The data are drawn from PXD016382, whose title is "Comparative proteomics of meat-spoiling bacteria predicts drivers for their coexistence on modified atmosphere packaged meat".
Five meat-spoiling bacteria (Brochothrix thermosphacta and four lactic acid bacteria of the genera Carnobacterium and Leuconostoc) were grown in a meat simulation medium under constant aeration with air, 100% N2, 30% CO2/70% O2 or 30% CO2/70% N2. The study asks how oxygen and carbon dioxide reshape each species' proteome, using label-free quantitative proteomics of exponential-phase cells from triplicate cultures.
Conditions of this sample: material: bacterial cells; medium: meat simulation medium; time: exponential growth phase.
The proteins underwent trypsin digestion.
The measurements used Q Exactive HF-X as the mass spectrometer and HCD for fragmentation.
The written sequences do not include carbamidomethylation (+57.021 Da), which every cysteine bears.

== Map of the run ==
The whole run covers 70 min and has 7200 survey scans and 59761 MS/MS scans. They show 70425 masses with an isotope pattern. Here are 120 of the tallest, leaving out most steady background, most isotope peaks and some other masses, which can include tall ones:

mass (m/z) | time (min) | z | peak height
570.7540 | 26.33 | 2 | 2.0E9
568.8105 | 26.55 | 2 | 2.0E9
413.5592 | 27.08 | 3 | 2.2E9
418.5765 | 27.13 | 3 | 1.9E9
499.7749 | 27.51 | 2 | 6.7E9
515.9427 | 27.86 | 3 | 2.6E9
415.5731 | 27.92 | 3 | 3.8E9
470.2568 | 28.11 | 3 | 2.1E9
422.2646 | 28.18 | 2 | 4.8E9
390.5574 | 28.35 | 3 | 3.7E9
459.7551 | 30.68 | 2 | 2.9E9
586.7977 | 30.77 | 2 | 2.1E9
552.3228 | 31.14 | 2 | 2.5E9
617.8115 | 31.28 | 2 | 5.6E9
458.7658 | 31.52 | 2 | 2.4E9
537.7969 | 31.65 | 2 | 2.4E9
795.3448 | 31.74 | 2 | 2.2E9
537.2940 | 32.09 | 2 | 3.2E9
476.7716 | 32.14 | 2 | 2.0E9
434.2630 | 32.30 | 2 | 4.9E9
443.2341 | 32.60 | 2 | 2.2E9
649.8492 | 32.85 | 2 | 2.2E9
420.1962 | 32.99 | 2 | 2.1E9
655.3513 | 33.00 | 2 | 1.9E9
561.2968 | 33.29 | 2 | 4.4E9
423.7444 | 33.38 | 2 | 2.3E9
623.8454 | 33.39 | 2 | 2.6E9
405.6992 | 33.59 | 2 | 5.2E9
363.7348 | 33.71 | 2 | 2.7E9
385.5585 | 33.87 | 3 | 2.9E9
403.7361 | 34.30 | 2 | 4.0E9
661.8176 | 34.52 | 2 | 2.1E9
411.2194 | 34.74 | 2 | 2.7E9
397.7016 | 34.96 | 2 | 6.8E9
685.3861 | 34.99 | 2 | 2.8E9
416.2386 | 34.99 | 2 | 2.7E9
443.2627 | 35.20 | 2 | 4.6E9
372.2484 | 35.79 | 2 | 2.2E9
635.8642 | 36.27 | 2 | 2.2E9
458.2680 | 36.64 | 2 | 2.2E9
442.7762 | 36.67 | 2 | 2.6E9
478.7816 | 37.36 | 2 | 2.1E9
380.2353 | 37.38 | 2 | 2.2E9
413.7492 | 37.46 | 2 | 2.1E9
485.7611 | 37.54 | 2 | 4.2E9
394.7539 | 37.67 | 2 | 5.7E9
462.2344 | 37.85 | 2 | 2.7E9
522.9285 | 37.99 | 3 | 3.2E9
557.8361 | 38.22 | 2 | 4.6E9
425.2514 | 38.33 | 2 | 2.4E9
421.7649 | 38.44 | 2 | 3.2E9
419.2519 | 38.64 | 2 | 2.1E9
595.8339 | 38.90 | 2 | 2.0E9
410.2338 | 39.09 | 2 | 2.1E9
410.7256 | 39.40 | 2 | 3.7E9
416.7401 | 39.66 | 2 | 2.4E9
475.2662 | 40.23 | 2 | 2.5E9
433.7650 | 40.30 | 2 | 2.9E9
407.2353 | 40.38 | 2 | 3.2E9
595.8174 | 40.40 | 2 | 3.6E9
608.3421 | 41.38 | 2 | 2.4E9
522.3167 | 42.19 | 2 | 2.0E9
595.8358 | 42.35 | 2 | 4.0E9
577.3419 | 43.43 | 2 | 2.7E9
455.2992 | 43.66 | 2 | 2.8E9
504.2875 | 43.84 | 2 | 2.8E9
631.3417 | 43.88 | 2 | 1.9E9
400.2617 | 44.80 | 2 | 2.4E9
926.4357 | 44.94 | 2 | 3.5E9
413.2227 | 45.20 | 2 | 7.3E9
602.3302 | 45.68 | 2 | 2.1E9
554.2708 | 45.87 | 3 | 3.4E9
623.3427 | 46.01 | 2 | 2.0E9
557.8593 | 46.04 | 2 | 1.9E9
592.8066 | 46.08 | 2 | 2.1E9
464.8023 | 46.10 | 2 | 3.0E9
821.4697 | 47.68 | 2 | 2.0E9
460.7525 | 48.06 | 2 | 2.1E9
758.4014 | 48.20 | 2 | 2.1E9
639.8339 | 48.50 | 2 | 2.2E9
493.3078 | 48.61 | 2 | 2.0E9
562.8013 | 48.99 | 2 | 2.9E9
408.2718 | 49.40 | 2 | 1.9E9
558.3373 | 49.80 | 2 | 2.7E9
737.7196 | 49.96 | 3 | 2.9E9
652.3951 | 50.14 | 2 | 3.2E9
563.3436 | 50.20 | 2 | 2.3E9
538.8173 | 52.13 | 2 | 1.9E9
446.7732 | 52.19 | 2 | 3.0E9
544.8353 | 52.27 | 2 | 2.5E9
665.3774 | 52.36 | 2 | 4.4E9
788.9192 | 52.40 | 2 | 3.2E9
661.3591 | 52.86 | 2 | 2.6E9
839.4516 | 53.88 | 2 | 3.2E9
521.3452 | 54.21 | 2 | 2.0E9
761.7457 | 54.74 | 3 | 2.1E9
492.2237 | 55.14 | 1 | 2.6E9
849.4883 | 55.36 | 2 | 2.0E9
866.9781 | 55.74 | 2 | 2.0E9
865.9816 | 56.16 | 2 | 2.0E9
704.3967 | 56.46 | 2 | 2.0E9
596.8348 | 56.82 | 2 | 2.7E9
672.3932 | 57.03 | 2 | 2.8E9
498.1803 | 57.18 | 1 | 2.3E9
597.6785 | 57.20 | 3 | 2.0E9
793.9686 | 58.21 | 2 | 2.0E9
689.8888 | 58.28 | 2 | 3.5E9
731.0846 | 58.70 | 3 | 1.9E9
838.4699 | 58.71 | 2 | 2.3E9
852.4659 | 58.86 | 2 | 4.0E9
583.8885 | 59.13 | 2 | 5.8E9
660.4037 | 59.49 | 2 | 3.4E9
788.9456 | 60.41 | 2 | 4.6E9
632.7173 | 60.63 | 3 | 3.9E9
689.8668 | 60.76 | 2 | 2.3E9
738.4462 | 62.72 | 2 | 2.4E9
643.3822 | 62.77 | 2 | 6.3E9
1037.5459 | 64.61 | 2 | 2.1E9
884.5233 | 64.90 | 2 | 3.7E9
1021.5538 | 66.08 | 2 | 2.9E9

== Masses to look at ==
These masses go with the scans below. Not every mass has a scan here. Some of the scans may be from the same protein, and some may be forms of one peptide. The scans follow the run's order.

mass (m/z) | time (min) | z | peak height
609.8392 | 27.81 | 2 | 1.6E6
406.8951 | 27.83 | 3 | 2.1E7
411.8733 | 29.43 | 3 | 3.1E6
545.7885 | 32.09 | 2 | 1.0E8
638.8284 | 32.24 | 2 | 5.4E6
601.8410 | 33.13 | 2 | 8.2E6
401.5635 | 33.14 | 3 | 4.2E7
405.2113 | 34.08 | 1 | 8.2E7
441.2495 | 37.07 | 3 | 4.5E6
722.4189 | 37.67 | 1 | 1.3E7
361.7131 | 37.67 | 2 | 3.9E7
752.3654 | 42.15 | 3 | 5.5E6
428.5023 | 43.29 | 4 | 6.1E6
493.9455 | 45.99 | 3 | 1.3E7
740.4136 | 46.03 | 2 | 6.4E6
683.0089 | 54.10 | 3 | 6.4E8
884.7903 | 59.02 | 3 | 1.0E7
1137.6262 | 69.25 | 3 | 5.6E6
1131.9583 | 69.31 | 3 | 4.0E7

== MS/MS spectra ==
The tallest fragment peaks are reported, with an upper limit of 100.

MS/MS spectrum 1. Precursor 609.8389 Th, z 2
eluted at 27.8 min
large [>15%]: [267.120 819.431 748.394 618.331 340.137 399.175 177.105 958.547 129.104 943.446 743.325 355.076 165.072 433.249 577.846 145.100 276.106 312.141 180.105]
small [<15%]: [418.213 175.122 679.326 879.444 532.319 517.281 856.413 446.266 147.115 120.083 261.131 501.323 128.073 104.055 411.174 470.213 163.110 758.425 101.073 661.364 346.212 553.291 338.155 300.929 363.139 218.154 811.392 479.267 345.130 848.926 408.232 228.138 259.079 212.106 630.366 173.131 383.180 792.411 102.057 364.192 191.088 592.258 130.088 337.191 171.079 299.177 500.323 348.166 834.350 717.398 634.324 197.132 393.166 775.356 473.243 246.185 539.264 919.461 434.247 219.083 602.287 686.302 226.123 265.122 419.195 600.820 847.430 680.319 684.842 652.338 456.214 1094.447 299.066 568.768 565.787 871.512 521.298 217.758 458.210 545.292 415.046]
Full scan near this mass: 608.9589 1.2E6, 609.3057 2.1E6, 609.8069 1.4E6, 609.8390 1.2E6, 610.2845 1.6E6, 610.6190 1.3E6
Ions assigned: y1 +K = 147.115 | y4 +PTR = 501.323 | y5 +E = 630.366 | y6 +Q = 758.425 | y7 +L = 871.512 | y8 +S = 958.547 | y9^2+ +M[+15.9949] = 553.291 | b2 +IM[+15.9949] = 261.131 | b3 +S = 348.166 | y1-H2O = 129.104 | y1-NH3 = 130.088 | y9-CH4SO^2+ = 521.298 | b2-CH4SO = 197.132 | immonium Q = 101.073 | immonium E = 102.057 | immonium M = 104.055
Proposed peptide: IM[+15.9949]SLQEPTRK - 0.90
Probably mixed in: M[+15.9949]QSIGM[+15.9949]NSYR/2 at m/z 609.78, with y1 = 175.122 | b2 = 276.106 | b3 = 363.139 | y4 = 539.264 | y5 = 686.302 | y6 = 743.325 | y7 = 856.413 | y8 = 943.446

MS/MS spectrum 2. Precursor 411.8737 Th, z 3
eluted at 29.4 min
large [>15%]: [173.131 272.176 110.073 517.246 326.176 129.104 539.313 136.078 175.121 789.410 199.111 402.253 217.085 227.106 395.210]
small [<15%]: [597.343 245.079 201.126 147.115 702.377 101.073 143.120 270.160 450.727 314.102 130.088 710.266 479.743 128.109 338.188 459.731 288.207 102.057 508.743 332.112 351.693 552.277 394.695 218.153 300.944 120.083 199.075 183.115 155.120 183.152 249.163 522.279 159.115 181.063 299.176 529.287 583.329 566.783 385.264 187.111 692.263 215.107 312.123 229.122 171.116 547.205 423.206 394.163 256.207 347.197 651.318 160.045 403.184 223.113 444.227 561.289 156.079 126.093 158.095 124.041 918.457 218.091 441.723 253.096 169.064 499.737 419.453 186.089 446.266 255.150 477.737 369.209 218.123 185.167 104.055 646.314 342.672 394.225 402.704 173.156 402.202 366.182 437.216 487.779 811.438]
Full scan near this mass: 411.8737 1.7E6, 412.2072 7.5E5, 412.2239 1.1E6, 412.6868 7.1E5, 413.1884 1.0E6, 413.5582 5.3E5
Ions assigned: y1 +R = 175.121 | y2 +L = 288.207 | y3 +N = 402.253 | y4 +H = 539.313 | y4^2+ = 270.160 | y5 +Y = 702.377 | y5^2+ = 351.693 | y6 +S = 789.410 | y6^2+ = 395.210 | y7 +E = 918.457 | y7^2+ = 459.731 | y8^2+ +D = 517.246 | y9^2+ +V = 566.783 | b2 +TV = 201.126 | y1-NH3 = 158.095 | y7-H2O^2+ = 450.727 | b2-H2O = 183.115 | a2 = 173.131 | internal VD-CO = 187.111 | internal ES-H2O = 199.075 | internal VD = 215.107 | internal ES = 217.085 | internal DE = 245.079 | internal DES-H2O = 314.102 | internal DES = 332.112 | immonium E = 102.057 | immonium H = 110.073 | immonium Y = 136.078
Proposed peptide: TVDESYHNLR - 0.99

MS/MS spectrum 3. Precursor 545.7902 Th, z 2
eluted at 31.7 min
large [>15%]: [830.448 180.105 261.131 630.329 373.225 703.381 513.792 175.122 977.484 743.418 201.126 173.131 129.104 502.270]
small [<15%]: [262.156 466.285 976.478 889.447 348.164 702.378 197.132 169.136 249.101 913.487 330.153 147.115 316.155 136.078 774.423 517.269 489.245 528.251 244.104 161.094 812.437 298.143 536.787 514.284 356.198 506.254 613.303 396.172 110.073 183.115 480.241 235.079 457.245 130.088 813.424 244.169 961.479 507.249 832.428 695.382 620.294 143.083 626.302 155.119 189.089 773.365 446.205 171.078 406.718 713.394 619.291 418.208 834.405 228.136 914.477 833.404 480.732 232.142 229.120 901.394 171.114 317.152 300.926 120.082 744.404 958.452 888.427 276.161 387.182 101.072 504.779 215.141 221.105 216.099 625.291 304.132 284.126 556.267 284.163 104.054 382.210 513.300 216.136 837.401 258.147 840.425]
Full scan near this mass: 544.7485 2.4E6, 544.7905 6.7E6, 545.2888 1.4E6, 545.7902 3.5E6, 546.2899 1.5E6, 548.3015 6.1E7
Against scan 1, the neutral mass is about 128.10 Da lighter. Recurring here: scan 1's b2 and b3. Moved by the same mass: scan 1's y4 to 373.225 (y3 here), y5 to 502.270 (y4 here), y6 to 630.329 (y5 here), y7 to 743.418 (y6 here), y8 to 830.448 (y7 here).
Ions assigned: y1 +R = 175.122 | y3 +PT = 373.225 | y4 +E = 502.270 | y5 +Q = 630.329 | y6 +L = 743.418 | y7 +S = 830.448 | y8 +M[+15.9949] = 977.484 | y8^2+ = 489.245 | b2 +IM[+15.9949] = 261.131 | b3 +S = 348.164 | y3-NH3 = 356.198 | y5-NH3 = 613.303 | y7-H2O = 812.437 | y7-NH3 = 813.424 | y7-H2O^2+ = 406.718 | y8-CH4SO = 913.487 | y8-CH4SO^2+ = 457.245 | y8-H2O^2+ = 480.241 | y8-NH3^2+ = 480.732 | b2-CH4SO = 197.132 | b3-CH4SO = 284.163 | b3-H2O = 330.153 | precursor-CH4SO^2+ = 513.792 | precursor-H2O^2+ = 536.787 | immonium Q = 101.072 | immonium M = 104.054
Proposed peptide: IM[+15.9949]SLQEPTR - 0.99

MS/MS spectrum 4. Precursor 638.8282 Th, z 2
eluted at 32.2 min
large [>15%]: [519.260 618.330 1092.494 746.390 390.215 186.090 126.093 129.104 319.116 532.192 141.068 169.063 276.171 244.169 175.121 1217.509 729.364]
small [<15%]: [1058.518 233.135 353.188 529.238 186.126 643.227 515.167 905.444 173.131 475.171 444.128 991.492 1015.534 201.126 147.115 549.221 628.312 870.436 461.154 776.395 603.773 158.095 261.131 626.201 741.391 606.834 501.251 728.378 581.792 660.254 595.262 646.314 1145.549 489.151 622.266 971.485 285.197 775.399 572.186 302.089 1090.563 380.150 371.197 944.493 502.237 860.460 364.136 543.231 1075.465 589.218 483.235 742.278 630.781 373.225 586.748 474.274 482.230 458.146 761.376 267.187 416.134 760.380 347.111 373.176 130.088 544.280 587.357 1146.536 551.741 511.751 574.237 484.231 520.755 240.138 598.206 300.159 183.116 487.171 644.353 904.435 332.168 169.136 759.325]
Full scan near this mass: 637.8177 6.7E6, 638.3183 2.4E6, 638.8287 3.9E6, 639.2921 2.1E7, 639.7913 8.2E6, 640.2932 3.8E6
Ions assigned: y1 +R = 175.121 | y2 +T = 276.171 | y3 +P = 373.225 | y4 +T = 474.274 | y5 +I = 587.357 | y8 +NNE = 944.493 | y9 +A = 1015.534 | b2 +M[+15.9949]L = 261.131 | b3 +A = 332.168 | y1-NH3 = 158.095 | b5-NH3 = 543.231 | a2 = 233.135
Proposed peptide: M[+15.9949]LANNEITPTR as its M+1 isotope - 0.80; else something else - 0.20

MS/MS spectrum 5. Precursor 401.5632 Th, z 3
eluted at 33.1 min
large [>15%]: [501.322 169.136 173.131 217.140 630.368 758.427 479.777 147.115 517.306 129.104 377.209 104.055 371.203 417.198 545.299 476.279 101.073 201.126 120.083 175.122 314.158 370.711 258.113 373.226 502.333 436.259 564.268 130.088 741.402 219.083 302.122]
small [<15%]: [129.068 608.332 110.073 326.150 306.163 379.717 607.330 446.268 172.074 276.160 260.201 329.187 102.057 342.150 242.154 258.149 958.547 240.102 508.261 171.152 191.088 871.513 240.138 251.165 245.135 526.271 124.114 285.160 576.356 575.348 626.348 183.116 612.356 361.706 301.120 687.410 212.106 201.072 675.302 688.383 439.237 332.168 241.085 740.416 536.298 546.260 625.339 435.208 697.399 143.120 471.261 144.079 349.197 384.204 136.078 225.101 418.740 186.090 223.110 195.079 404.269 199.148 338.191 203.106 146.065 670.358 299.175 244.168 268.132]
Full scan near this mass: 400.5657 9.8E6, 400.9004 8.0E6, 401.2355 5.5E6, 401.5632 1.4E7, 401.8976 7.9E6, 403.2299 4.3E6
Relative to scan 1, the neutral mass is about 16.00 Da lighter. The peaks in common include that scan's y1, y4, y5, y6, y7 and y8. Moved by the same mass, divided by the ion's charge: scan 1's b2 to 245.135, b3 to 332.168, y9^2+ to 545.299.
Ions assigned: y1 +K = 147.115 | y3 +TR = 404.269 | y4 +P = 501.322 | y4^2+ = 251.165 | y5 +E = 630.368 | y6 +Q = 758.427 | y6^2+ = 379.717 | y7 +L = 871.513 | y7^2+ = 436.259 | y8 +S = 958.547 | y8^2+ = 479.777 | y9^2+ +M = 545.299 | b2 +IM = 245.135 | b3 +S = 332.168 | y1-H2O = 129.104 | y1-NH3 = 130.088 | y5-H2O = 612.356 | y6-H2O = 740.416 | y6-NH3 = 741.402 | y6-H2O^2+ = 370.711 | y6-NH3^2+ = 371.203 | y8-NH3^2+ = 471.261 | y9-H2O^2+ = 536.298 | b3-H2O = 314.158 | a2 = 217.140 | internal SLQ = 329.187 | immonium Q = 101.073 | immonium E = 102.057 | immonium M = 104.055
Proposed peptide: IMSLQEPTRK - 0.99
Probably mixed in: TSHISVVVTEK/3 at m/z 400.57, with y2 = 276.160 | b3 = 326.150 | y3 = 377.209 | b4 = 439.237 | y4 = 476.279 | b5 = 526.271 | y5 = 575.348 | b6 = 625.339

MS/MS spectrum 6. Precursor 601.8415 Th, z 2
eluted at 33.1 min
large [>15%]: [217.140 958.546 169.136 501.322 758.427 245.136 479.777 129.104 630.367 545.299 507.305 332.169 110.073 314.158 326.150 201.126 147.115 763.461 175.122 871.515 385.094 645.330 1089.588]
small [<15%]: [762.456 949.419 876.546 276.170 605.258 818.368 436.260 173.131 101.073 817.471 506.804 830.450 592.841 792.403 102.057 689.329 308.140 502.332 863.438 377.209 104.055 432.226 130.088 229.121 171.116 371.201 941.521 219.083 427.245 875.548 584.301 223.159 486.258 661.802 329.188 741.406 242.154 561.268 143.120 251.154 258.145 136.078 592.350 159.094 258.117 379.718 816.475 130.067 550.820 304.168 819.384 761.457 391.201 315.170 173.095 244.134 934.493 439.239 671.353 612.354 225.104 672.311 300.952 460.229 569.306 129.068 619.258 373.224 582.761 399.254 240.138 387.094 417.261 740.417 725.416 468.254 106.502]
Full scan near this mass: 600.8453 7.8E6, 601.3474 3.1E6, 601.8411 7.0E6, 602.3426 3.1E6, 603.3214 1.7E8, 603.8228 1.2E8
The same neutral mass as scan 5, at another charge and at about the same time. Recurring here: scan 5's y5, y6, y6^2+, y7, y7^2+, y8, y8^2+ and y9^2+.
Ions assigned: y1 +K = 147.115 | y4 +PTR = 501.322 | y5 +E = 630.367 | y6 +Q = 758.427 | y6^2+ = 379.718 | y7 +L = 871.515 | y7^2+ = 436.260 | y8 +S = 958.546 | y8^2+ = 479.777 | y9 +M = 1089.588 | y9^2+ = 545.299 | b2 +IM = 245.136 | b3 +S = 332.169 | y1-H2O = 129.104 | y1-NH3 = 130.088 | y5-H2O = 612.354 | y6-H2O = 740.417 | y6-NH3 = 741.406 | y6-NH3^2+ = 371.201 | y8-NH3 = 941.521 | b3-H2O = 314.158 | b4-H2O = 427.245 | a2 = 217.140 | precursor-H2O^2+ = 592.841 | internal SL-CO = 173.131 | internal SL = 201.126 | internal MS = 219.083 | internal LQ = 242.154 | internal SLQ = 329.188 | internal MSLQ = 460.229 | internal LQEP = 468.254 | immonium Q = 101.073 | immonium E = 102.057 | immonium M = 104.055
Proposed peptide: IMSLQEPTRK - 0.99
Probably mixed in: TSHISVVVTEK/2 at m/z 600.34, with b3 = 326.150 | y3 = 377.209 | b4 = 439.239 | y7 = 761.457

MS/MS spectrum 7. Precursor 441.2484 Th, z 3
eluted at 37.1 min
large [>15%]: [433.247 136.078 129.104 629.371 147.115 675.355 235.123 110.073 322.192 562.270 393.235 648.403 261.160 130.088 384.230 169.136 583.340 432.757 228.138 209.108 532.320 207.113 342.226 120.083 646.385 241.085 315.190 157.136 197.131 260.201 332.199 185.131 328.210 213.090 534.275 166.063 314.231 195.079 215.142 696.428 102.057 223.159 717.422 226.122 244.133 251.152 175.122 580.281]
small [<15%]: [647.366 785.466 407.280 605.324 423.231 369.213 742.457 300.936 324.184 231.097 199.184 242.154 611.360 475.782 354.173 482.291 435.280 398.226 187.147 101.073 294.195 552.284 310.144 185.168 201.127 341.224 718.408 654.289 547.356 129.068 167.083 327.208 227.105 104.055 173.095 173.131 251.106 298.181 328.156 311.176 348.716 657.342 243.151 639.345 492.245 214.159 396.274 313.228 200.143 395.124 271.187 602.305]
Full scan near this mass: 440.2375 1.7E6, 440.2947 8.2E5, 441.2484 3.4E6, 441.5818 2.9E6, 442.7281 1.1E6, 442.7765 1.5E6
Ions assigned: y1 +K = 147.115 | y2 +N = 261.160 | y3 +A = 332.199 | y4 +T = 433.247 | y6 +PV = 629.371 | y6^2+ = 315.190 | y7 +I = 742.457 | y9^2+ +AH = 475.782 | y10^2+ +L = 532.320 | b5 = 580.281 | y1-H2O = 129.104 | y1-NH3 = 130.088 | y2-NH3 = 244.133 | y6-H2O = 611.360 | b2-H2O = 241.085 | b3-H2O = 354.173 | b5-H2O = 562.270 | b6-H2O = 675.355 | a1 = 102.057 | a5 = 552.284 | internal PVT = 298.181 | internal LAH = 322.192 | internal LAHI = 435.280 | immonium H = 110.073
Proposed peptide: EELAHIPVTANK - 0.99

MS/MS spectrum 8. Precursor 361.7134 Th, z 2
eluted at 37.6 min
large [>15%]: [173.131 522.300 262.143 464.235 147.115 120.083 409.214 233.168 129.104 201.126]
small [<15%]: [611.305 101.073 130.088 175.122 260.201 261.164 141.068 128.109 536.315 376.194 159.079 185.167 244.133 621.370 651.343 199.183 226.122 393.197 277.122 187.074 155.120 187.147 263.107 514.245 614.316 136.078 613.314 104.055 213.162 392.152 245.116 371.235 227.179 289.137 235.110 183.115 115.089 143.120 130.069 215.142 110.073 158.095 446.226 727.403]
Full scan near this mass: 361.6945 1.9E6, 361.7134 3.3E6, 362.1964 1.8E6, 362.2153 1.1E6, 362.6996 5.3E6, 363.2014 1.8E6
Ions assigned: y3 +SGV = 262.143 | y4 +F = 409.214 | y5 +I = 522.300 | y6 +V = 621.370 | b2 +TV = 201.126 | y3-H2O = 244.133 | b2-H2O = 183.115 | a2 = 173.131 | internal VI-CO = 185.167 | internal VI = 213.162 | internal IF-CO = 233.168 | internal FS = 235.110 | internal IF = 261.164 | immonium F = 120.083
Proposed peptide: TVIFSGV - 0.95

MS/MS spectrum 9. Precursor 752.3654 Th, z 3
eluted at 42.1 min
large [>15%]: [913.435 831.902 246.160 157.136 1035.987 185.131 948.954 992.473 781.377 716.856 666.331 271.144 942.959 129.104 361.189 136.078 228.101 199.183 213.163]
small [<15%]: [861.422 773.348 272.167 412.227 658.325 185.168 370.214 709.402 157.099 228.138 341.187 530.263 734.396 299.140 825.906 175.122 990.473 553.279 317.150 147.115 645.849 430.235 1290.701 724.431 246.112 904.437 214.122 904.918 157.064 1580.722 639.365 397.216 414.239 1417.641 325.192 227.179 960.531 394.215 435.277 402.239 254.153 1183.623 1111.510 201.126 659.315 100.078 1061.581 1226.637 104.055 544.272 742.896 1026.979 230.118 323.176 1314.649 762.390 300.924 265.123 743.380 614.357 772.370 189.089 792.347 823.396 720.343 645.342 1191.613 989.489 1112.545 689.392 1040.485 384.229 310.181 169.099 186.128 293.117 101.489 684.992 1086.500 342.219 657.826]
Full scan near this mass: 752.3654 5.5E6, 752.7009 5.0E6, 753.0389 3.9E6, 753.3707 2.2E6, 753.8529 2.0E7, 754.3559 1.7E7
Ions assigned: y1 +R = 175.122 | y2 +A = 246.160 | y3 +D = 361.189 | y6 +PFD = 720.343 | y10^2+ = 553.279 | y12^2+ +PE = 666.331 | y13^2+ +T = 716.856 | y14^2+ +E = 781.377 | y15^2+ +T = 831.902 | y16^2+ +Y = 913.435 | y17^2+ +A = 948.954 | y18^2+ +S = 992.473 | y19^2+ +S = 1035.987 | b2 +AL = 185.131 | b3 +S = 272.167 | b5 +SA = 430.235 | b8 +YTE = 823.396 | y10-H2O^2+ = 544.272 | y14-H2O^2+ = 772.370 | y16-H2O^2+ = 904.437 | y16-NH3^2+ = 904.918 | y19-H2O^2+ = 1026.979 | b3-H2O = 254.153 | b4-H2O = 341.187 | b5-H2O = 412.227 | a2 = 157.136 | a5 = 402.239 | internal LS = 201.126 | internal SSA-H2O = 228.101 | internal AAS = 230.118 | internal SSA = 246.112 | internal YT = 265.123 | immonium Y = 136.078
Proposed peptide: ALSSAYTETPEAASRPFDDAR - 0.99

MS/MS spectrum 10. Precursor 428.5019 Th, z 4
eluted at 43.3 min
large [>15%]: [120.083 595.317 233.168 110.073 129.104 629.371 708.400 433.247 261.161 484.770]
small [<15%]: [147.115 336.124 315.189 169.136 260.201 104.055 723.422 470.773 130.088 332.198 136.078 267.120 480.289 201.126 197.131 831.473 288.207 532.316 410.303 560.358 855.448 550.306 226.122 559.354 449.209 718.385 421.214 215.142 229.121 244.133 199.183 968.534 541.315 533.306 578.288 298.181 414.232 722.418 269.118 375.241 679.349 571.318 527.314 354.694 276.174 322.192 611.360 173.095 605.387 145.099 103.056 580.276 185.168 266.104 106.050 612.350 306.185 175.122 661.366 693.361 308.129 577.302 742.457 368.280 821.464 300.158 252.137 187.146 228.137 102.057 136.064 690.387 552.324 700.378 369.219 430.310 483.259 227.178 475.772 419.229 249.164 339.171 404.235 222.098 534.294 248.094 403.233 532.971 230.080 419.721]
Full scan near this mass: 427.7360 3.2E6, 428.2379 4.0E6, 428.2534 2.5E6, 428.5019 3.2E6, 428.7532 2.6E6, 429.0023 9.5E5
Ions assigned: y1 +K = 147.115 | y3 +AN = 332.198 | y4 +T = 433.247 | y5 +V = 532.316 | y6 +P = 629.371 | y6^2+ = 315.189 | y7 +I = 742.457 | y12^2+ = 661.366 | y14^3+ +FK = 532.971 | b2 +LF = 261.161 | b7 = 831.473 | b8 +H = 968.534 | b8^2+ = 484.770 | b9^2+ +I = 541.315 | y1-H2O = 129.104 | y1-NH3 = 130.088 | y2-NH3 = 244.133 | y6-H2O = 611.360 | y6-H2O^2+ = 306.185 | a2 = 233.168 | internal TA-CO = 145.099 | internal PV-CO = 169.136 | internal TA = 173.095 | internal PV = 197.131 | internal VT = 201.126 | internal FK = 276.174 | internal PVT = 298.181 | internal LAH = 322.192 | internal PVTA = 369.219 | immonium E = 102.057 | immonium H = 110.073 | immonium F = 120.083 | y14^3+ 13C = 533.306
Proposed peptide: LFKEELAHIPVTANK as its M+1 isotope - 0.99

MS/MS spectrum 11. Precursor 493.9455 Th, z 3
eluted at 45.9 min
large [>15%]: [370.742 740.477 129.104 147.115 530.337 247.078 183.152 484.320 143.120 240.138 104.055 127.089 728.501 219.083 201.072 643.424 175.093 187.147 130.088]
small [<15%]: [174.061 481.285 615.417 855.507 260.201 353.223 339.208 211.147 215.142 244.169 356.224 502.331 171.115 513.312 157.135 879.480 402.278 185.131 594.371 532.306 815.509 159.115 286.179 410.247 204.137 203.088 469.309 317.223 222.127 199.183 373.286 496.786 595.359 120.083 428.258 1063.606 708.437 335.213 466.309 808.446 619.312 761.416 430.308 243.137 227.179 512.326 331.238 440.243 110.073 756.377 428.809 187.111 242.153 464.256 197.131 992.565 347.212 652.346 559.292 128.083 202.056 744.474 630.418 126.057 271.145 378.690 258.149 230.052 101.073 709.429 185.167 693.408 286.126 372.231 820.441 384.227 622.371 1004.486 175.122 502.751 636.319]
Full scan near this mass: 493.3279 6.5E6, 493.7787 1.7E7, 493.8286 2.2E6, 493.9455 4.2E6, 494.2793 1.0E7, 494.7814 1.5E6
Ions assigned: y1 +K = 147.115 | y2 +P = 244.169 | y3 +Q = 372.231 | y5 +HL = 622.371 | y6 +A = 693.408 | y6^2+ = 347.212 | y7 +D = 808.446 | y8 +A = 879.480 | y8^2+ = 440.243 | y9 +L = 992.565 | y9^2+ = 496.786 | y10 +A = 1063.606 | y10^2+ = 532.306 | b2 +AM = 203.088 | y1-H2O = 129.104 | y1-NH3 = 130.088 | b3-H2O = 286.126 | a2 = 175.093 | immonium Q = 101.073 | immonium M = 104.055 | immonium H = 110.073
Proposed peptide: AMTLALADAHLQPK - 0.99
Probably mixed in: MDPIQAALK/2 at m/z 493.78, with b2 = 247.078 | y2 = 260.201 | y3 = 331.238 | y4 = 402.278 | y5 = 530.337 | y6 = 643.424 | y7 = 740.477 | y8 = 855.507

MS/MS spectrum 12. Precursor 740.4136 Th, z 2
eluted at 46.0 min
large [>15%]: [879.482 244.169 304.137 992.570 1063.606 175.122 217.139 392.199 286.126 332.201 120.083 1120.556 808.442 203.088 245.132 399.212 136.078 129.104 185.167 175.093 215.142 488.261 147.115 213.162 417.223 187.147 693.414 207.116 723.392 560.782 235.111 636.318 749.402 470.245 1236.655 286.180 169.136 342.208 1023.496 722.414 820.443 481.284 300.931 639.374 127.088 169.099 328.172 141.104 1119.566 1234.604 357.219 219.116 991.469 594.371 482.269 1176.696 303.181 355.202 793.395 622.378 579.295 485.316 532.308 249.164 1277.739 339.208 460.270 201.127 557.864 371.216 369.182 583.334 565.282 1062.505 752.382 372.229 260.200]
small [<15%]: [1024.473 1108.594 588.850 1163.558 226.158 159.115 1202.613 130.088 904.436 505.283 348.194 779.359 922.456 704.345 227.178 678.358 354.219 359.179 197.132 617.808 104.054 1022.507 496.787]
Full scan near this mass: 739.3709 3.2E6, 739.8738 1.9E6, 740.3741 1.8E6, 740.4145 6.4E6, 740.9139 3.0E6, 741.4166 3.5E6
Same neutral mass as scan 11, in a different charge state and at about the same time. Recurring here: scan 11's y5, y6, y7, y8, y9, y9^2+, y10 and y10^2+.
Ions assigned: y1 +K = 147.115 | y2 +P = 244.169 | y3 +Q = 372.229 | y4 +L = 485.316 | y5 +H = 622.378 | y6 +A = 693.414 | y7 +D = 808.442 | y8 +A = 879.482 | y9 +L = 992.570 | y9^2+ = 496.787 | y10 +A = 1063.606 | y10^2+ = 532.308 | y11 +L = 1176.696 | y11^2+ = 588.850 | y12 +T = 1277.739 | y12^2+ = 639.374 | b2 +AM = 203.088 | b3 +T = 304.137 | b4 +L = 417.223 | b5 +A = 488.261 | b11 = 1108.594 | b12 +Q = 1236.655 | y1-H2O = 129.104 | y1-NH3 = 130.088 | y2-H2O = 226.158 | y3-H2O = 354.219 | y3-NH3 = 355.202 | b3-H2O = 286.126 | b4-H2O = 399.212 | b5-H2O = 470.245 | b6-H2O = 583.334 | a2 = 175.093 | internal TLA = 286.180 | internal LQP = 339.208 | immonium M = 104.054
Proposed peptide: AMTLALADAHLQPK - 0.99

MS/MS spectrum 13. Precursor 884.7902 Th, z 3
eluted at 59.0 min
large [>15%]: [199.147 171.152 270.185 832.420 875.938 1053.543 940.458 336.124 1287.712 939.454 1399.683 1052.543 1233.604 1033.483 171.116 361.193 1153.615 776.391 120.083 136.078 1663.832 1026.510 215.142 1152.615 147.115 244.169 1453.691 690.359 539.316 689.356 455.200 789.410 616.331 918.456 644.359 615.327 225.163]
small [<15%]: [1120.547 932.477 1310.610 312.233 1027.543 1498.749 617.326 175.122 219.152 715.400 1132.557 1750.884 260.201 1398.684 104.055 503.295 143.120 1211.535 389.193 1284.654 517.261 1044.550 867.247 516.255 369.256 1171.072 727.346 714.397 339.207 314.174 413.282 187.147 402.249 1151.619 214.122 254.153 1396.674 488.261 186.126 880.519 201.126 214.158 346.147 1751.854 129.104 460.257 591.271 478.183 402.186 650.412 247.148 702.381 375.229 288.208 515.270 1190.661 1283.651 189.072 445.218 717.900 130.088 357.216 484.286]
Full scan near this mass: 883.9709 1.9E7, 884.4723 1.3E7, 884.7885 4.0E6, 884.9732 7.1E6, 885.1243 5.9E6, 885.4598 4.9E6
Compared with scan 2, this peptide measures about 1418.75 Da heavier. The peaks in common include that scan's y1, y2, y3, y4, y5 and y7.
Ions assigned: y1 +R = 175.122 | y2 +L = 288.208 | y3 +N = 402.249 | y4 +H = 539.316 | y5 +Y = 702.381 | y7 +ES = 918.456 | y8 +D = 1033.483 | y9 +V = 1132.557 | y10 +T = 1233.604 | y11 +Y = 1396.674 | y12 +G = 1453.691 | y12^2+ = 727.346 | y14 +PL = 1663.832 | y14^2+ = 832.420 | y15^2+ +S = 875.938 | y16^2+ +I = 932.477 | y18^2+ +GM = 1026.510 | y20^2+ +GM = 1120.547 | y21^2+ +T = 1171.072 | b2 +VV = 199.147 | b3 +I = 312.233 | b4 +T = 413.282 | b8 = 789.410 | a2 = 171.152 | internal GMIS = 389.193 | immonium M = 104.055 | immonium Y = 136.078
Proposed peptide: VVITGMGMISPLGYTVDESYHNLR - 0.99
Probably mixed in: GLVVDMVIYSGEGADIK/2 at m/z 883.47, with y1 = 147.115 | b2 = 171.116 | y2 = 260.201 | b3 = 270.185 | b4 = 369.256 | y3 = 375.229 | b5 = 484.286 | b6 = 615.327 | y7 = 689.356 | b7 = 714.397 | y8 = 776.391 | y9 = 939.454 | y10 = 1052.543 | y11 = 1151.619

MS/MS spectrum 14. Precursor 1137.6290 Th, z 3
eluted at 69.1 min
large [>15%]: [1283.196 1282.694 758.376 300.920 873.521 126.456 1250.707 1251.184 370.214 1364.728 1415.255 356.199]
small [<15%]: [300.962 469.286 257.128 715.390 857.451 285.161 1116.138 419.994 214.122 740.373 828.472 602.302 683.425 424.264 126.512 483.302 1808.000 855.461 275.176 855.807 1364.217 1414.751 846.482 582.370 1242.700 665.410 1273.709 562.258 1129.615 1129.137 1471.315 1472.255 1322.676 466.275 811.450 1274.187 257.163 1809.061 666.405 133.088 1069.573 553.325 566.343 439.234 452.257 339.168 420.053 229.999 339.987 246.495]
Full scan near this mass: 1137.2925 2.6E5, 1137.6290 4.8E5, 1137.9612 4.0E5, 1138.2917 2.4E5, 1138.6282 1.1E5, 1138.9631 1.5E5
Ions assigned: y2 +QK = 275.176 | y5 +GDD = 562.258 | y7 +PV = 758.376 | y8 +V = 857.451 | y12 = 1322.676 | y23^2+ = 1282.694 | y24^2+ +Y = 1364.217 | y25^2+ +T = 1414.751 | b2 +VN = 214.122 | b3 +A = 285.161 | b4 +A = 356.199 | b5 +L = 469.286 | b6 +L = 582.370 | b7 +T = 683.425 | b8 +Y = 846.482 | y7-H2O = 740.373 | y16-NH3 = 1808.000 | y23-NH3^2+ = 1274.187 | b4-NH3 = 339.168 | b5-NH3 = 452.257 | b7-H2O = 665.410 | b8-H2O = 828.472 | a3 = 257.163 | internal NAA = 257.128 | internal NAAL = 370.214 | internal NIVP = 424.264 | y23^2+ 13C = 1283.196 | y24^2+ 13C = 1364.728 | y25^2+ 13C = 1415.255
Proposed peptide: VNAALLTYPPLM[+15.9949]VADILLYHTNIVPVGDDQK as its M+1 isotope - 0.85; else something else - 0.15

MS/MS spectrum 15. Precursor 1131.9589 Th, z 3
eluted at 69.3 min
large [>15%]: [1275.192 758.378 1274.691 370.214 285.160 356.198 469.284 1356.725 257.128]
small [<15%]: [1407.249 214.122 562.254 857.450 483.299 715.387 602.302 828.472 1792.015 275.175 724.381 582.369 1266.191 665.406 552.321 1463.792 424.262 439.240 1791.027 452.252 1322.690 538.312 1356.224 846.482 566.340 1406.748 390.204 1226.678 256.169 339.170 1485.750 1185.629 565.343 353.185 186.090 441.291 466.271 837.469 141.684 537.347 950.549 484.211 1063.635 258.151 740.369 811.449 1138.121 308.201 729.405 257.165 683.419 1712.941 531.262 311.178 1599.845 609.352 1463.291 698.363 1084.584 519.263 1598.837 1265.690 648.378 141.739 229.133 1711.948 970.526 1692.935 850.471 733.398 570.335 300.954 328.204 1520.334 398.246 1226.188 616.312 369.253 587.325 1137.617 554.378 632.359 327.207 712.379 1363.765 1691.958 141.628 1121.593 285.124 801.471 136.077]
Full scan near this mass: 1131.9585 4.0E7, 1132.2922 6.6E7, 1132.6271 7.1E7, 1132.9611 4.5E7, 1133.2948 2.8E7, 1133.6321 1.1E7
Ions assigned: y2 +QK = 275.175 | y3 +D = 390.204 | y5 +GD = 562.254 | y7 +PV = 758.378 | y8 +V = 857.450 | y9 +I = 970.526 | y10 +N = 1084.584 | y11 +T = 1185.629 | y12 +H = 1322.690 | y13 +Y = 1485.750 | y14 +L = 1598.837 | y23^2+ = 1274.691 | y24^2+ +Y = 1356.224 | y25^2+ +T = 1406.748 | y26^2+ +L = 1463.291 | b2 +VN = 214.122 | b3 +A = 285.160 | b4 +A = 356.198 | b5 +L = 469.284 | b6 +L = 582.369 | b7 +T = 683.419 | b8 +Y = 846.482 | y2-NH3 = 258.151 | y7-H2O = 740.369 | y23-H2O^2+ = 1265.690 | y23-NH3^2+ = 1266.191 | b4-NH3 = 339.170 | b5-NH3 = 452.252 | b6-NH3 = 565.343 | b7-H2O = 665.406 | b8-H2O = 828.472 | a3 = 257.165 | a4 = 328.204 | a5 = 441.291 | internal NA = 186.090 | internal AAL = 256.169 | internal NAA = 257.128 | internal PPL = 308.201 | internal NIV = 327.207 | internal AALL = 369.253 | internal NAAL = 370.214 | internal NIVP = 424.262 | internal PVGDD = 484.211 | internal PPLMV = 538.312 | internal PPLMVA = 609.352 | immonium Y = 136.077 | y23^2+ 13C = 1275.192 | y24^2+ 13C = 1356.725 | y25^2+ 13C = 1407.249 | y26^2+ 13C = 1463.792 | y14 13C = 1599.845
Proposed peptide: VNAALLTYPPLMVADILLYHTNIVPVGDDQK - 0.99

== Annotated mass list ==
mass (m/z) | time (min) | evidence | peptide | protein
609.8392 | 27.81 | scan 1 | IM[+15.9949]SLQEPTRK | trpS
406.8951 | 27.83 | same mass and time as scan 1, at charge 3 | IM[+15.9949]SLQEPTRK | trpS
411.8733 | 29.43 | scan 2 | TVDESYHNLR | fabF
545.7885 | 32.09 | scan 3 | IM[+15.9949]SLQEPTR | trpS
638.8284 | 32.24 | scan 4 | M[+15.9949]LANNEITPTR as its M+1 isotope (uncertain) | fabF, if the peptide is right
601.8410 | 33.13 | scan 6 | IMSLQEPTRK | trpS
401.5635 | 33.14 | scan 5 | IMSLQEPTRK | trpS
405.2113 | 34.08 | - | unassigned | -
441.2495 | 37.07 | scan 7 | EELAHIPVTANK | fabF
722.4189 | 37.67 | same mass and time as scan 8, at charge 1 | TVIFSGV | trpS
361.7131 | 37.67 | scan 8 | TVIFSGV | trpS
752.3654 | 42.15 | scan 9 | ALSSAYTETPEAASRPFDDAR | fabF
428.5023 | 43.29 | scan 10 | LFKEELAHIPVTANK as its M+1 isotope | fabF
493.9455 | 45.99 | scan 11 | AMTLALADAHLQPK | fabF
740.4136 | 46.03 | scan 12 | AMTLALADAHLQPK | fabF
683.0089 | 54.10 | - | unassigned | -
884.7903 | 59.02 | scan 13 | VVITGMGMISPLGYTVDESYHNLR | fabF
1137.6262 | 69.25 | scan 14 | VNAALLTYPPLM[+15.9949]VADILLYHTNIVPVGDDQK as its M+1 isotope | trpS
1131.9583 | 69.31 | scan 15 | VNAALLTYPPLMVADILLYHTNIVPVGDDQK | trpS

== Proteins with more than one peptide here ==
- Scans 1, 3, 5, 6, 8, 14 and 15: 4 peptides of Tryptophan--tRNA ligase (trpS, A0A1D2LWH5). These scans cover residues 2-8, 119-149 and 184-193 of its 328 residues.
- Scans 2, 7, 9, 10, 11, 12 and 13: 6 peptides of 3-oxoacyl-[acyl-carrier-protein] synthase 2 (fabF, A0A1D2LPD4). These scans cover residues 5-28, 204-224, 280-293 and 319-333 of its 410 residues. Scan 4 may belong here too.